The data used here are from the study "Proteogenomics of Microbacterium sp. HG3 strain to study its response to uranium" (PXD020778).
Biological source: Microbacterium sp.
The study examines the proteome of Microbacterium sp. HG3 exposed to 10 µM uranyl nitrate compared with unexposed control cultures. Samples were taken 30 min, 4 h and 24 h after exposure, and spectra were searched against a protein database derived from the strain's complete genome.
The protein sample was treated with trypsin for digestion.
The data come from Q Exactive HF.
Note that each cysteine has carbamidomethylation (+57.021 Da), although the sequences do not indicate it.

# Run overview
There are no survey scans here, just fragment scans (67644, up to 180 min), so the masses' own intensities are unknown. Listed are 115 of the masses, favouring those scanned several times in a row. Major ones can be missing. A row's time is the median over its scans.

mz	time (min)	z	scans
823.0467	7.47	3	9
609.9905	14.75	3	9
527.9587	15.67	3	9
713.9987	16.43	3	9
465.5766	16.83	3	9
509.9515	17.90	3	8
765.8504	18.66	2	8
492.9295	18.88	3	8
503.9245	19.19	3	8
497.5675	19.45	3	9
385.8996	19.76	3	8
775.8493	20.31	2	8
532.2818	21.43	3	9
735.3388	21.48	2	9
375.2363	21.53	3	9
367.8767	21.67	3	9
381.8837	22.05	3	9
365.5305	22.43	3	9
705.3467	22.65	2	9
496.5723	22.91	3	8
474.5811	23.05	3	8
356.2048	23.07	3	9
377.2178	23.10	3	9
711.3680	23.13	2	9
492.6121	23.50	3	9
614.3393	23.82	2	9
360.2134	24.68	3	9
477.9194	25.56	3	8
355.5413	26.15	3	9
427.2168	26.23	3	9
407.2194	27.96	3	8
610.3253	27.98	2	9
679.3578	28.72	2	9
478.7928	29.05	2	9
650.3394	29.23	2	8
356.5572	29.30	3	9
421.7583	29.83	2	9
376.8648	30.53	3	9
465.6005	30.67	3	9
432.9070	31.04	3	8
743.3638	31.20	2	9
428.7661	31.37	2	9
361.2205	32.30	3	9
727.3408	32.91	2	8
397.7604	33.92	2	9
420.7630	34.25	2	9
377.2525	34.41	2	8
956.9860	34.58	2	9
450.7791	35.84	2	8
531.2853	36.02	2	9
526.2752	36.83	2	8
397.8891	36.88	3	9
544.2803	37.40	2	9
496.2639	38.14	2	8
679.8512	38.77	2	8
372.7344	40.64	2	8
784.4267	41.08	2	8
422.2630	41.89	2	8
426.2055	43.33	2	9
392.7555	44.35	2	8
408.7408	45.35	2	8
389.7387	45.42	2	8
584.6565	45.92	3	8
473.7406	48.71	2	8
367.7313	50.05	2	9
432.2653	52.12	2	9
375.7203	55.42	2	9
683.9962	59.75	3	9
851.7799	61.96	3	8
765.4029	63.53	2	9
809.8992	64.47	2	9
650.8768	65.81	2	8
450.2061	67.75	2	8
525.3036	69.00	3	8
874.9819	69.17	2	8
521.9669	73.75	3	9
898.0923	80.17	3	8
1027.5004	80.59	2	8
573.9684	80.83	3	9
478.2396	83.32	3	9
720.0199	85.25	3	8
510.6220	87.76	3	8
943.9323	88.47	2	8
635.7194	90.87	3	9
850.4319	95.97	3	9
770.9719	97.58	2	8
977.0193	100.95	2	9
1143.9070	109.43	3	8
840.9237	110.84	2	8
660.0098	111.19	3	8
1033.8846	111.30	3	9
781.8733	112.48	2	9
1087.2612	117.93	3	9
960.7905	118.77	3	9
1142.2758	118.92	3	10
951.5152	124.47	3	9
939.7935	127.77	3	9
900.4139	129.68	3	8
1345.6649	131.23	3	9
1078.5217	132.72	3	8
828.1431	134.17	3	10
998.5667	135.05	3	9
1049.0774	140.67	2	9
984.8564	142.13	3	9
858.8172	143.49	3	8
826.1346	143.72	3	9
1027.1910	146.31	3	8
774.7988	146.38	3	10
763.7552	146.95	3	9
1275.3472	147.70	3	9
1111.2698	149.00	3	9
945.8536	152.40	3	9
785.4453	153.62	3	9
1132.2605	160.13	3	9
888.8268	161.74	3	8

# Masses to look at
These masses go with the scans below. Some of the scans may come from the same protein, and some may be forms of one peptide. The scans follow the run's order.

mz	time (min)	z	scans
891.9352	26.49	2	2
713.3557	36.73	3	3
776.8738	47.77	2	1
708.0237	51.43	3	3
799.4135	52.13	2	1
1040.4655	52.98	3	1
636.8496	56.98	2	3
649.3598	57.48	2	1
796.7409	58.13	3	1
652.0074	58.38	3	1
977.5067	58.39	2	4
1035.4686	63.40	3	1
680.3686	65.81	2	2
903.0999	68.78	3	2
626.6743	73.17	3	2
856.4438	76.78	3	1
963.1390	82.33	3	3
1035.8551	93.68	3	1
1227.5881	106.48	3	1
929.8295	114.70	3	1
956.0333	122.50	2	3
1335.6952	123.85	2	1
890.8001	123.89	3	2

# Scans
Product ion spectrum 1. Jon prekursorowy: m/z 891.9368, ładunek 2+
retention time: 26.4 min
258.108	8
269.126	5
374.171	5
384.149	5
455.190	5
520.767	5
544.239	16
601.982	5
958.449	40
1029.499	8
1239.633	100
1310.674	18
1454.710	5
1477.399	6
Annotation: b3 258.108; b6-H2O 455.190; b7 544.239; y10 958.449; y11 1029.499; y13 1239.633; y14 1310.674; y16 1454.710
Top candidate: ADAAGSAPIAPASASPSRDA
ID confidence: probable

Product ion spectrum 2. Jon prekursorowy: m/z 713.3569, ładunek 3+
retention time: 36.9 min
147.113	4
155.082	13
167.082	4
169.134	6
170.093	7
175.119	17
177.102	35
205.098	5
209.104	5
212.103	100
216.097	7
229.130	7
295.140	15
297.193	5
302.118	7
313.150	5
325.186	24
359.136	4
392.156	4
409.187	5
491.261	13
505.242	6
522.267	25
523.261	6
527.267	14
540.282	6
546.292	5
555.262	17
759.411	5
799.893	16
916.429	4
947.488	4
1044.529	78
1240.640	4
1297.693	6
Annotation: y1 147.113; b3 216.097; b4-H2O 295.140; internal PGM[Oxidation] 302.118; b4 313.150; internal PNI 325.186; b5-H2O 409.187; b6-H2O 522.267; b6-NH3 523.261; b6 540.282; y6 546.292; internal PGM[Oxidation]GPV 555.262; y8 759.411; y17++ 799.893; y10 947.488; y11 1044.529; y13 1240.640; y14 1297.693
Top candidate: GGTPNIPGM[Oxidation]GPVPGMGRPGASSK
ID confidence: probable

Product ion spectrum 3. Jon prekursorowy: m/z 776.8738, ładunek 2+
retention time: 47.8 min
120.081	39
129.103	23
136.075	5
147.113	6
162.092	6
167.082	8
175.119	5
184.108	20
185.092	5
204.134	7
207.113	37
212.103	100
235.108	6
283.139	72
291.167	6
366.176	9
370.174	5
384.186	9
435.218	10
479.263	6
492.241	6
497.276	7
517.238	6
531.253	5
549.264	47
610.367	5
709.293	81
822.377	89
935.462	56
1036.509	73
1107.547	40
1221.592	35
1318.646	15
Annotation: imm. F 120.081; y1-H2O 129.103; y1 147.113; internal SP-H2O 167.082; internal PN-CO 184.108; internal SP 185.092; y2 204.134; a2 207.113; internal PN 212.103; b2 235.108; internal PNA 283.139; y3 291.167; internal SPNA 370.174; internal PNAT 384.186; y5 435.218; y6 492.241; b5 517.238; y7-H2O 531.253; y7 549.264; y8 709.293; y9 822.377; y10 935.462; y11 1036.509; y12 1107.547; y13 1221.592; y14 1318.646
Top candidate: FSPNATLLCGGSGSGK
ID confidence: secure

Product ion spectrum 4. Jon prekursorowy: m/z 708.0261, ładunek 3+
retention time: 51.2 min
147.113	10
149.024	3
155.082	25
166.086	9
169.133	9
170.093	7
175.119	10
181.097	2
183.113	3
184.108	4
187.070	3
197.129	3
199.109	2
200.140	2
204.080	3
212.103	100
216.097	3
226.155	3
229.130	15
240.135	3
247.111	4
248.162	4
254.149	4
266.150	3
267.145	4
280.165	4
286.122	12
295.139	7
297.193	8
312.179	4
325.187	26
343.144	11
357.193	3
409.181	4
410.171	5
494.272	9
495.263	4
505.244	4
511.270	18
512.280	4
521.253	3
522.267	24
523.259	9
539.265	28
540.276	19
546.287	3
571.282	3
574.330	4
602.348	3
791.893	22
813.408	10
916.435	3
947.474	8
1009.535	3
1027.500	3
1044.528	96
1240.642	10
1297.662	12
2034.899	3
Compared with scan 2, this peptide measures about 15.99 Da lighter. The peaks in common include scan 2's b3, b6, y1, y6, y10, y11 and y13. Shifted by that mass, divided by the ion's charge: scan 2's y17++ to 791.893.
Annotation: y1 147.113; b3 216.097; internal GPV 254.149; internal PGM 286.122; b4-H2O 295.139; internal PNI 325.187; internal PGMG 343.144; b5-H2O 409.181; a6 512.280; b6-H2O 522.267; internal PGMGPV 539.265; b6 540.276; y6 546.287; y17++ 791.893; y10 947.474; y11-NH3 1027.500; y11 1044.528; y13 1240.642; y14 1297.662
Top candidate: GGTPNIPGMGPVPGMGRPGASSK
ID confidence: probable

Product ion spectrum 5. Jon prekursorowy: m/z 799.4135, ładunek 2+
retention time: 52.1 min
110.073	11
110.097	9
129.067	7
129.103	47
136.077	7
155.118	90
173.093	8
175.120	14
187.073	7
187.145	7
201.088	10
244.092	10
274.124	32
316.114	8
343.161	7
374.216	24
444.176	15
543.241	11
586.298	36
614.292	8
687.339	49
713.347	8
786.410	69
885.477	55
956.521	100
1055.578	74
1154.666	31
Annotation: b2 129.067; internal AE-CO 173.093; y1 175.120; internal AD 187.073; internal AE 201.088; b3 244.092; internal DAE 316.114; y3 374.216; b5 444.176; b6 543.241; y5 586.298; y6 687.339; b8 713.347; y7 786.410; y8 885.477; y9 956.521; y10 1055.578; y11 1154.666
Top candidate: GADAEVVAVVTPDQAR
ID confidence: secure

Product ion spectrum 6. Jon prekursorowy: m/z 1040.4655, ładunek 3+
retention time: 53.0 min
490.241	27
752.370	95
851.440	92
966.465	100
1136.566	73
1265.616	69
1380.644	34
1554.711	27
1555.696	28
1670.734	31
Annotation: b4 490.241; y6 752.370; y7 851.440; y8 966.465; y10 1136.566; y11 1265.616; y12 1380.644; y14 1554.711
Top candidate: GREFTM[Oxidation]KDAYSFDSSDEGLDVSYQAQR selected as M+1
ID confidence: probable

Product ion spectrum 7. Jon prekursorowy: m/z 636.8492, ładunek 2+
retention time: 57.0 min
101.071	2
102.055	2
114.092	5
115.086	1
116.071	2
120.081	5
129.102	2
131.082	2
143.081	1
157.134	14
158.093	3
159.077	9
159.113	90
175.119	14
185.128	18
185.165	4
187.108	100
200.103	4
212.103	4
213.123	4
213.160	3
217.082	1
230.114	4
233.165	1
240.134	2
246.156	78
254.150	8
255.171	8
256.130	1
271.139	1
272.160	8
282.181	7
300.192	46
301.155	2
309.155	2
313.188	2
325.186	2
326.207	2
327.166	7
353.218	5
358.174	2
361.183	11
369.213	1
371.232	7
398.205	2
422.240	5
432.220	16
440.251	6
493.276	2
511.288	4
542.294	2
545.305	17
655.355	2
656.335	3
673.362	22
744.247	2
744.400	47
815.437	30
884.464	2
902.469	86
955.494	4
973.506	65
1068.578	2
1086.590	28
Annotation: imm. Q 101.071; internal AA-CO 115.086; internal AS-CO 131.082; internal AA 143.081; internal LA-CO 157.134; y1-NH3 158.093; internal AS 159.077; a2 159.113; y1 175.119; internal LA 185.128; internal VL-CO 185.165; b2 187.108; internal AQ 200.103; internal ASA-H2O 212.103; internal VL 213.160; internal ASA 230.114; y2 246.156; internal LAS-H2O 254.150; internal AAQ 271.139; internal LAS 272.160; b3-H2O 282.181; b3 300.192; internal AQL 313.188; b4-H2O 353.218; internal SAAQ 358.174; y3 361.183; b4 371.232; y4 432.220; b5-H2O 440.251; b6-H2O 511.288; y5 545.305; y6-H2O 655.355; y6-NH3 656.335; y6 673.362; y7 744.400; y8 815.437; y9-H2O 884.464; y9 902.469; y10-H2O 955.494; y10 973.506; y11-H2O 1068.578; y11 1086.590
Top candidate: SVLASAAQLADAR
ID confidence: secure

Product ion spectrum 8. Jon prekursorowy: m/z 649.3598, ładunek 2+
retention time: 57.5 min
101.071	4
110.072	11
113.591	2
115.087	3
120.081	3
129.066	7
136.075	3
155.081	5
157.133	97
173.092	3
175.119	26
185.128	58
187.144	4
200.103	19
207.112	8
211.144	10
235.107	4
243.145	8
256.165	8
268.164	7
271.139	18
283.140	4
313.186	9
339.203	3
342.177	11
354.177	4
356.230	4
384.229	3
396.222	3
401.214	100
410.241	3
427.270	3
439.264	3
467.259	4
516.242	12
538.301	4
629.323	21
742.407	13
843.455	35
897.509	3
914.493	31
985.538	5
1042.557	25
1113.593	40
Annotation: internal AG-CO 101.071; internal AG 129.066; internal AT-H2O 155.081; a2 157.133; internal AT 173.092; y1 175.119; b2 185.128; internal AGA 200.103; b3 256.165; internal AGAA 271.139; b4 313.186; a5 356.230; b5 384.229; y3 401.214; y4 516.242; b7-H2O 538.301; y5 629.323; y6 742.407; y7 843.455; b10 897.509; y8 914.493; y9 985.538; y10 1042.557; y11 1113.593
Top candidate: AIAGAATILDPER
ID confidence: favoured
Could also be: ALAGAATLLDPER - outside chance
The I/L forms fit the peaks equally well.

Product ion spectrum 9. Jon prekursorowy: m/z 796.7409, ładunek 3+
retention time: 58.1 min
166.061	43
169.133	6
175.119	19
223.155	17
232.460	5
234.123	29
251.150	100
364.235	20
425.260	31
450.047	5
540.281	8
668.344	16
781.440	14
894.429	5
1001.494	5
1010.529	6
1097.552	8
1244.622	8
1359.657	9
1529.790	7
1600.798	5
Annotation: y1 175.119; a2 223.155; b2 251.150; b3 364.235; y3 425.260; y4 540.281; y5 668.344; y6 781.440; y8 1010.529; y9 1097.552; y10 1244.622; y11 1359.657; y13 1529.790; y14 1600.798
Top candidate: IHIATDHAGLDFSTQLQDHLR
ID confidence: secure

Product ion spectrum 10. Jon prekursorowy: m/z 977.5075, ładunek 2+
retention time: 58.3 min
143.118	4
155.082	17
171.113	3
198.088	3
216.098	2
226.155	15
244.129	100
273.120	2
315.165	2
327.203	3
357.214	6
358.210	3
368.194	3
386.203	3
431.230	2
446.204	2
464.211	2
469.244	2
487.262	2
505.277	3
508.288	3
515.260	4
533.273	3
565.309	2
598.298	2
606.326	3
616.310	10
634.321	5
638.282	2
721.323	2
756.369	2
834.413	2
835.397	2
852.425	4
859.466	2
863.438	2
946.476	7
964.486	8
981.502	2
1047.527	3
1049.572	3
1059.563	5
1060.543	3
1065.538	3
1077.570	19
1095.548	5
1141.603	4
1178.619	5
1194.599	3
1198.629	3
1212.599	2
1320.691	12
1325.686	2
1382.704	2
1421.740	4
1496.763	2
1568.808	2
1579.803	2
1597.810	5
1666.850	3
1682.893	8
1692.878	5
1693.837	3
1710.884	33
Annotation: a2 143.118; internal PG 155.082; b2 171.113; internal NT-H2O 198.088; internal NT 216.098; internal PK 226.155; y3 244.129; b4 315.165; internal TPK 327.203; y4 357.214; a5 358.210; b5-H2O 368.194; b5 386.203; a6 505.277; internal PKPGQ 508.288; b6-H2O 515.260; b6 533.273; internal PKPGQG 565.309; a7 606.326; b7-H2O 616.310; b7 634.321; b9 859.466; y12 1095.548; b12 1141.603; b13 1198.629; y14 1320.691; b15 1382.704; y15 1421.740; b16 1496.763; y16 1568.808; b17 1597.810; a18 1682.893; b18-H2O 1692.878; b18 1710.884
Top candidate: GIGSAFTPKPGQGPSNTLPGA
ID confidence: secure

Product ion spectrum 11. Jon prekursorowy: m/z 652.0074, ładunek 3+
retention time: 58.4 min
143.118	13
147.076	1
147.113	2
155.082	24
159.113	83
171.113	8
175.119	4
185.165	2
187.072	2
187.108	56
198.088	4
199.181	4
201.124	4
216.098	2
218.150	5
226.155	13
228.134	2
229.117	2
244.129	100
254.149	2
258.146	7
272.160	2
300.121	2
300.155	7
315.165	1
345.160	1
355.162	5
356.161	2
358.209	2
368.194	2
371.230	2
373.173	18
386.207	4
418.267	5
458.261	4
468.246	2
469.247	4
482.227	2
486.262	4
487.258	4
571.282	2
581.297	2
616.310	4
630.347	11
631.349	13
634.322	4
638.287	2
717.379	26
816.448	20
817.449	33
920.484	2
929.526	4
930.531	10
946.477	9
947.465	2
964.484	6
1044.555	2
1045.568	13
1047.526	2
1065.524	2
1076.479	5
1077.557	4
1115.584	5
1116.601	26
The same neutral mass as scan 10, in a different charge state and at about the same time. Shared peaks include scan 10's b2, b4, b5, b7 and y3.
Annotation: a2 143.118; y2 147.076; b2 171.113; internal GSA-H2O 198.088; internal GSA 216.098; b3 228.134; y3 244.129; b4 315.165; a5 358.209; b5-H2O 368.194; b5 386.207; y5 458.261; b7-H2O 616.310; b7 634.322
Top candidate: GIGSAFTPKPGQGPSNTLPGA
ID confidence: probable
Looks chimeric with: SVADIVSPDSLAK [z=2] - y1 147.113; b2 187.108; y2 218.150; b3 258.146; b4 373.173; y4 418.267; y6 630.347; y7 717.379; y8 816.448; y9 929.526; y10 1044.555

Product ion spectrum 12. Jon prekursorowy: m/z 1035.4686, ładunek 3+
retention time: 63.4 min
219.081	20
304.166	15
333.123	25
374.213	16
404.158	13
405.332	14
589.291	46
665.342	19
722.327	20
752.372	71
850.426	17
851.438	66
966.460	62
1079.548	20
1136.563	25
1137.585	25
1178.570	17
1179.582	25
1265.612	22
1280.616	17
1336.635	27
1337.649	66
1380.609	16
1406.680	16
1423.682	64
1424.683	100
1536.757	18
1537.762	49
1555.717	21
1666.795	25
Annotation: y3 374.213; y5 665.342; b6 722.327; y6 752.372; b7 850.426; y7 851.438; y8 966.460; y9 1079.548; y10 1136.563; y11 1265.612; y24++ 1380.609
Top candidate: GREFTMKDAYSFDSSDEGLDVSYQAQR selected as M+2
ID confidence: probable

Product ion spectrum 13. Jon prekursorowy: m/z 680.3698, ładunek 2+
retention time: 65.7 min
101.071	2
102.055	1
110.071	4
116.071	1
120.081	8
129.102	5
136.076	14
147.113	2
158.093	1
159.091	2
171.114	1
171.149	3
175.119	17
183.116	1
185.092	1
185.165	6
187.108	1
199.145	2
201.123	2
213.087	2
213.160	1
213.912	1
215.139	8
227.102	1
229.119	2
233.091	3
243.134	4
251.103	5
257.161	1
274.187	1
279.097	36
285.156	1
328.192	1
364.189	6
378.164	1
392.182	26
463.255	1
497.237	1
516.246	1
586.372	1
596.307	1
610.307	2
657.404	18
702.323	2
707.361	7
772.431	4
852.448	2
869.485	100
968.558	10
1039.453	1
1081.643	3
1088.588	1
Annotation: imm. Y 136.076; y1-NH3 158.093; internal VV-CO 171.149; y1 175.119; internal PD-CO 185.092; internal IV-CO 185.165; internal VV 199.145; internal DI-CO 201.123; internal PD 213.087; internal IV 213.160; internal DI 229.119; a2 251.103; y2-NH3 257.161; y2 274.187; b2 279.097; internal ANV 285.156; a3 364.189; b3 392.182; internal PDANV 497.237; y5 586.372; internal PDANVV 596.307; y6 657.404; y7 772.431; y8 869.485; y9 968.558; y10 1081.643
Top candidate: YDIVPDANVVVR
ID confidence: secure

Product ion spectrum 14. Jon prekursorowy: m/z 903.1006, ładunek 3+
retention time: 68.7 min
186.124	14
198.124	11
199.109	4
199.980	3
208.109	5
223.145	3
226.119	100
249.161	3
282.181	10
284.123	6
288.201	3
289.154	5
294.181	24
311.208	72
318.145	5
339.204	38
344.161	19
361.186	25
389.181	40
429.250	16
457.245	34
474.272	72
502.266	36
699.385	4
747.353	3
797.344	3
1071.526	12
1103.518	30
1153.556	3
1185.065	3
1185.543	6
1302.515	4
Annotation: a3 198.124; b3-H2O 208.109; b3 226.119; internal PAL 282.181; internal PEG 284.123; y2 288.201; a4 311.208; b4 339.204; a5 474.272; b5 502.266; y19-CH4SO++ 1071.526; y19++ 1103.518; y20++ 1185.065
Top candidate: GPALYPEGITTDESQEDRIAEM[Oxidation]IR
ID confidence: uncertain

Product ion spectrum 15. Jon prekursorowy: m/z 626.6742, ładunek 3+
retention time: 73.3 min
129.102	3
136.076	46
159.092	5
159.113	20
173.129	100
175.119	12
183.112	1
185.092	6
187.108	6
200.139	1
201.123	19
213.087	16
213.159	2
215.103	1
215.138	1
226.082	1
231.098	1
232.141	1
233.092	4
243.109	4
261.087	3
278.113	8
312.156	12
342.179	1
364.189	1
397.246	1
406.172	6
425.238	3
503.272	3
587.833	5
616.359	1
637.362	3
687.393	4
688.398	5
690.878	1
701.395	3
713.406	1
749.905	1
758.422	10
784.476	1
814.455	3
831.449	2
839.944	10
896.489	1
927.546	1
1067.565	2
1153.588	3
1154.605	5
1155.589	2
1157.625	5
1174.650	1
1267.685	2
Annotation: imm. W 159.092; a2 159.113; y1 175.119; b2 187.108; y4 503.272; y5 616.359; y6 687.393; y6 iso1 688.398; b16-H2O++ 749.905; y7 758.422; y11 1153.588
Top candidate: SVPDVLLSGNHAAIAAWR selected as M+1
ID confidence: probable

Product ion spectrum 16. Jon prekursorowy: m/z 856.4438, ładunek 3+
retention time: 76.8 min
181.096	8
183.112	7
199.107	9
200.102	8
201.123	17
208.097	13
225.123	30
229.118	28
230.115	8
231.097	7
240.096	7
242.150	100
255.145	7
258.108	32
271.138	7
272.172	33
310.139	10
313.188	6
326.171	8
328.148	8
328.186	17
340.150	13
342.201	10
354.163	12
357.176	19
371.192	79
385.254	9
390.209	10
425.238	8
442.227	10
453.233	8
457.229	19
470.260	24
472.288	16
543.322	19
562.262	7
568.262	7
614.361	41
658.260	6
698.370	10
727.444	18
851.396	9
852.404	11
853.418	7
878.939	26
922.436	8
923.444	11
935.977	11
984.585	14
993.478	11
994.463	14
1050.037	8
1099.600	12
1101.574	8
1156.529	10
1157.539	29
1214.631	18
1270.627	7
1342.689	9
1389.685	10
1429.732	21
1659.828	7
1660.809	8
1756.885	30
Annotation: internal PT-H2O 181.096; internal SL-H2O 183.112; internal PT 199.107; internal SL 201.123; b2-NH3 225.123; internal EV 229.118; internal AAS 230.115; internal TE 231.097; internal QE-H2O 240.096; b2 242.150; y2-NH3 255.145; internal QE 258.108; y2 272.172; internal PTE-H2O 310.139; internal DLP 326.171; internal PTE 328.148; internal VLD 328.186; internal EVL 342.201; b3-NH3 354.163; internal QEV 357.176; b3 371.192; y3 385.254; b4-NH3 453.233; internal EVLD 457.229; b4 470.260; y4 472.288; y5 543.322; y6 614.361; b6 698.370; y7 727.444; y16++ 878.939; y9 984.585; y10 1099.600; y11 1214.631; y12 1342.689; y13 1429.732; y15 1659.828; y16 1756.885
Top candidate: IQEVLDLPTESQDDEKIAASLPR
ID confidence: secure
Looks chimeric with: LAQEIYAAFAAGDGASR [z=2] - b3 313.188; y4 390.209; b4 442.227; y9 851.396; y10 922.436; y11 993.478; y12 1156.529

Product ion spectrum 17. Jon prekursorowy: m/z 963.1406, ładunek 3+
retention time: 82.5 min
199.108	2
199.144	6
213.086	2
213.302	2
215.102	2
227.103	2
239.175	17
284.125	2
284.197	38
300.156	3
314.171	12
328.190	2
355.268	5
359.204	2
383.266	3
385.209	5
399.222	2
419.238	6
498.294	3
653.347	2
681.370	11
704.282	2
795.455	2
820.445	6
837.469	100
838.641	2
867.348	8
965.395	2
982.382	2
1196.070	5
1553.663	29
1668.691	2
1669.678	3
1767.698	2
Annotation: internal PE-CO 199.108; internal VV 199.144; internal DP 213.086; internal VD 215.102; internal PE 227.103; internal PEG 284.125; b3 284.197; internal VVD 314.171; a4 355.268; y3 359.204; b4 383.266; internal AVVD 385.209; y8++ 419.238; b5 498.294; y8-NH3 820.445; y8 837.469
Top candidate: IAVVDPEGSAFYDGWAGTVDPPAGRPSR
ID confidence: uncertain

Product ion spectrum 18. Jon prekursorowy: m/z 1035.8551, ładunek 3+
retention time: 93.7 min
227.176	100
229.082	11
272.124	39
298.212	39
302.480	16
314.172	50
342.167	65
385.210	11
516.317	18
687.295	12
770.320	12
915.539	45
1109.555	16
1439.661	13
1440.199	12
Annotation: b2 227.176; internal AEA 272.124; b3 298.212; internal IAE 314.172; internal IAEA 385.210; y4 516.317; y7 915.539; y24++ 1440.199
Top candidate: IIAEAYNIGWMNFWGPDPDKRDEIVR
ID confidence: uncertain
Could also be: IIAEAYNIGWMNFWGPNPDKRDEIVR selected as M+1 - outside chance
The fragments do not clearly separate these candidates.

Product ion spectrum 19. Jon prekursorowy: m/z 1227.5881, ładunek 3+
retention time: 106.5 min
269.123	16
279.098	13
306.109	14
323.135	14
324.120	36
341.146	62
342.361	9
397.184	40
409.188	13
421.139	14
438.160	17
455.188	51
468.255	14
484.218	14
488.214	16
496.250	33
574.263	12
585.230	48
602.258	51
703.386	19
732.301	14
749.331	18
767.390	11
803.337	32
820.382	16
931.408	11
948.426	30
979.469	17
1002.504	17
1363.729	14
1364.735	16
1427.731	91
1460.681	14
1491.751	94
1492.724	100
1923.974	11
Annotation: internal PGN 269.123; b3-H2O 323.135; b3-NH3 324.120; b3 341.146; internal PGNQ 397.184; internal NFF 409.188; b4-NH3 438.160; b4 455.188; internal PENF 488.214; internal PGNQV 496.250; a5 574.263; b5-NH3 585.230; b5 602.258; b6-NH3 732.301; b6 749.331; y6 767.390; b7-NH3 803.337; b8 948.426; y8 979.469; y9-CH4SO 1002.504; y14-CH4SO 1427.731; b13 1460.681
Top candidate: NPENFFAQIEQAAFSPGNQVPGTGISPDKM[Oxidation]LM[Oxidation]GR
ID confidence: probable

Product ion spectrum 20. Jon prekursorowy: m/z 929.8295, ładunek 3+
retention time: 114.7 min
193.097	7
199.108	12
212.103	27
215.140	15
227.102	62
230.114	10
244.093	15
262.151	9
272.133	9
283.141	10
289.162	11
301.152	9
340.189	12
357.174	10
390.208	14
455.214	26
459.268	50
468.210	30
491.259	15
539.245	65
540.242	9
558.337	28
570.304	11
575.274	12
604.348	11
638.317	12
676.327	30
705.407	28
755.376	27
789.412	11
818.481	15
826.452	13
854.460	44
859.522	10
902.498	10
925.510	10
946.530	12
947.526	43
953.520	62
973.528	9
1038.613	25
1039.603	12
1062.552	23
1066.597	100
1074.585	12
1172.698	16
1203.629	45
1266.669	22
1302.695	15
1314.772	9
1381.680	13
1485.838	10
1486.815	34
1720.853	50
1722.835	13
Annotation: -
Top candidate: unidentified
Seems to contain ions of: QIDQAVEQGATLLTGGTR [z=2] - b3 357.174; y4 390.208; y5 491.259; y10 946.530; y11 1074.585; y12 1203.629; y13 1302.695

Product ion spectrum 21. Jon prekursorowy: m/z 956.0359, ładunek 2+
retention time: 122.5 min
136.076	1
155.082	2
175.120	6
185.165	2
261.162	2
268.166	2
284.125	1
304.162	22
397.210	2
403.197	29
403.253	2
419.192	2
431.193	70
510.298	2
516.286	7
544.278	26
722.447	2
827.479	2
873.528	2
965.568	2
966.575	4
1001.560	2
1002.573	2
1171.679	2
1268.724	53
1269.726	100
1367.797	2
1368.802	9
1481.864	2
Annotation: internal PG 155.082; y1 175.120; internal FL 261.162; internal PGL 268.166; b3 284.125; y2 304.162; internal PGLE 397.210; a4 403.197; y3 419.192; b4 431.193; a5 516.286; b5 544.278; y8 1001.560; y10 1171.679; y11 1268.724; y12 1367.797
Top candidate: [Gln->pyro-Glu]-QTAFLVPGLEILVKDER
ID confidence: secure

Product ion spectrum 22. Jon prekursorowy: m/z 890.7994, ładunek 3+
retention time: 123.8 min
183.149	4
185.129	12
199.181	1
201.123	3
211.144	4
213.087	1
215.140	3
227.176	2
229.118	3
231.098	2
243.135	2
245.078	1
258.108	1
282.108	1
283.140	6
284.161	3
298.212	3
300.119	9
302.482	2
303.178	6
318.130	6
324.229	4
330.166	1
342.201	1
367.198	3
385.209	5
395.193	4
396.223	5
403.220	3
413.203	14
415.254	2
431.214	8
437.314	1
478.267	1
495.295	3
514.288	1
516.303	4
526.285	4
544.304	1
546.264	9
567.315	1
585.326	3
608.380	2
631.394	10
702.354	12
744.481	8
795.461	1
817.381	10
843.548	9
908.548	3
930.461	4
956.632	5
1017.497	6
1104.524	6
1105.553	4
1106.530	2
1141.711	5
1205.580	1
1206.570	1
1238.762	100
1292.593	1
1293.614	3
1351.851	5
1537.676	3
Annotation: b2 185.129; b3 298.212; y2 303.178; internal PIL 324.229; internal LTD 330.166; internal LLD 342.201; internal LDGV 385.209; internal PILL 437.314; b5 514.288; y4 546.264; b6-H2O 567.315; b6 585.326; y6 702.354; b8 795.461; y7 817.381; b9 908.548; y8 930.461; y9 1017.497; y10 1104.524; y11 1205.580
Top candidate: ALLTDAPILLLDESTSSLDGVNEQR
ID confidence: secure
Looks chimeric with: ETSLLPGQLVLPLFVR [z=2] - b2 231.098; b3 318.130; b4 431.214; y5 631.394; y6 744.481; y7 843.548; y8 956.632; y10 1141.711; y11 1238.762; y12 1351.851

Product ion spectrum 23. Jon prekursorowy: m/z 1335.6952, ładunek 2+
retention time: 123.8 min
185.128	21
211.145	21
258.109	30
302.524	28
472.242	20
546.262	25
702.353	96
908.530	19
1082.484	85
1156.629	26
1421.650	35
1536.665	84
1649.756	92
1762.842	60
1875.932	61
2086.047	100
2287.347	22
Same neutral mass as scan 22, at another charge and at about the same time. Shared peaks include that scan's b2, b9, y4 and y6.
Annotation: b2 185.128; internal PI 211.145; internal EQ 258.109; y4 546.262; y6 702.353; b9 908.530; y13 1421.650; y14 1536.665; y15 1649.756; y16 1762.842; y17 1875.932; y19 2086.047
Top candidate: ALLTDAPILLLDESTSSLDGVNEQR
ID confidence: probable

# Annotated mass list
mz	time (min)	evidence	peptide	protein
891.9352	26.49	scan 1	ADAAGSAPIAPASASPSRDA	-
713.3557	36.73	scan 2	GGTPNIPGM[Oxidation]GPVPGMGRPGASSK	-
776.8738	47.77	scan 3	FSPNATLLCGGSGSGK	-
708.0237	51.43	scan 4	GGTPNIPGMGPVPGMGRPGASSK	-
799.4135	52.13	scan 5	GADAEVVAVVTPDQAR	-
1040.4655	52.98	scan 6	GREFTM[Oxidation]KDAYSFDSSDEGLDVSYQAQR selected as M+1	-
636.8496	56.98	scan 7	SVLASAAQLADAR	-
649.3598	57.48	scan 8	AIAGAATILDPER (I or L uncertain)	Transcriptional regulator (A0A4Y4B5B9)
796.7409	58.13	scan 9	IHIATDHAGLDFSTQLQDHLR	-
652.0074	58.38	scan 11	GIGSAFTPKPGQGPSNTLPGA	-
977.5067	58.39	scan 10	GIGSAFTPKPGQGPSNTLPGA	-
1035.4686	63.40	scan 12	GREFTMKDAYSFDSSDEGLDVSYQAQR selected as M+2	-
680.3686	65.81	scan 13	YDIVPDANVVVR	coaA
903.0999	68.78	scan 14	GPALYPEGITTDESQEDRIAEM[Oxidation]IR (uncertain)	-
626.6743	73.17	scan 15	SVPDVLLSGNHAAIAAWR selected as M+1	-
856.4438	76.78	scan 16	IQEVLDLPTESQDDEKIAASLPR	ABC transporter ATP-binding protein (A0AAJ5V975)
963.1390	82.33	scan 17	IAVVDPEGSAFYDGWAGTVDPPAGRPSR (uncertain)	-
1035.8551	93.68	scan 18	IIAEAYNIGWMNFWGPDPDKRDEIVR (only a guess)	-
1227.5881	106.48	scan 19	NPENFFAQIEQAAFSPGNQVPGTGISPDKM[Oxidation]LM[Oxidation]GR	-
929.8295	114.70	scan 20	no label	-
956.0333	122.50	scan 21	[Gln->pyro-Glu]-QTAFLVPGLEILVKDER	-
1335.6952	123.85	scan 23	ALLTDAPILLLDESTSSLDGVNEQR	ABC transporter ATP-binding protein (A0AAJ5V975)
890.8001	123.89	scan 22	ALLTDAPILLLDESTSSLDGVNEQR	ABC transporter ATP-binding protein (A0AAJ5V975)

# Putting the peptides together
- Scans 16, 22 and 23: 2 peptides of ABC transporter ATP-binding protein (PWF71_11695, A0AAJ5V975, Microbacterium maritypicum). These scans cover residues 325-347 and 540-564 of its 628 residues.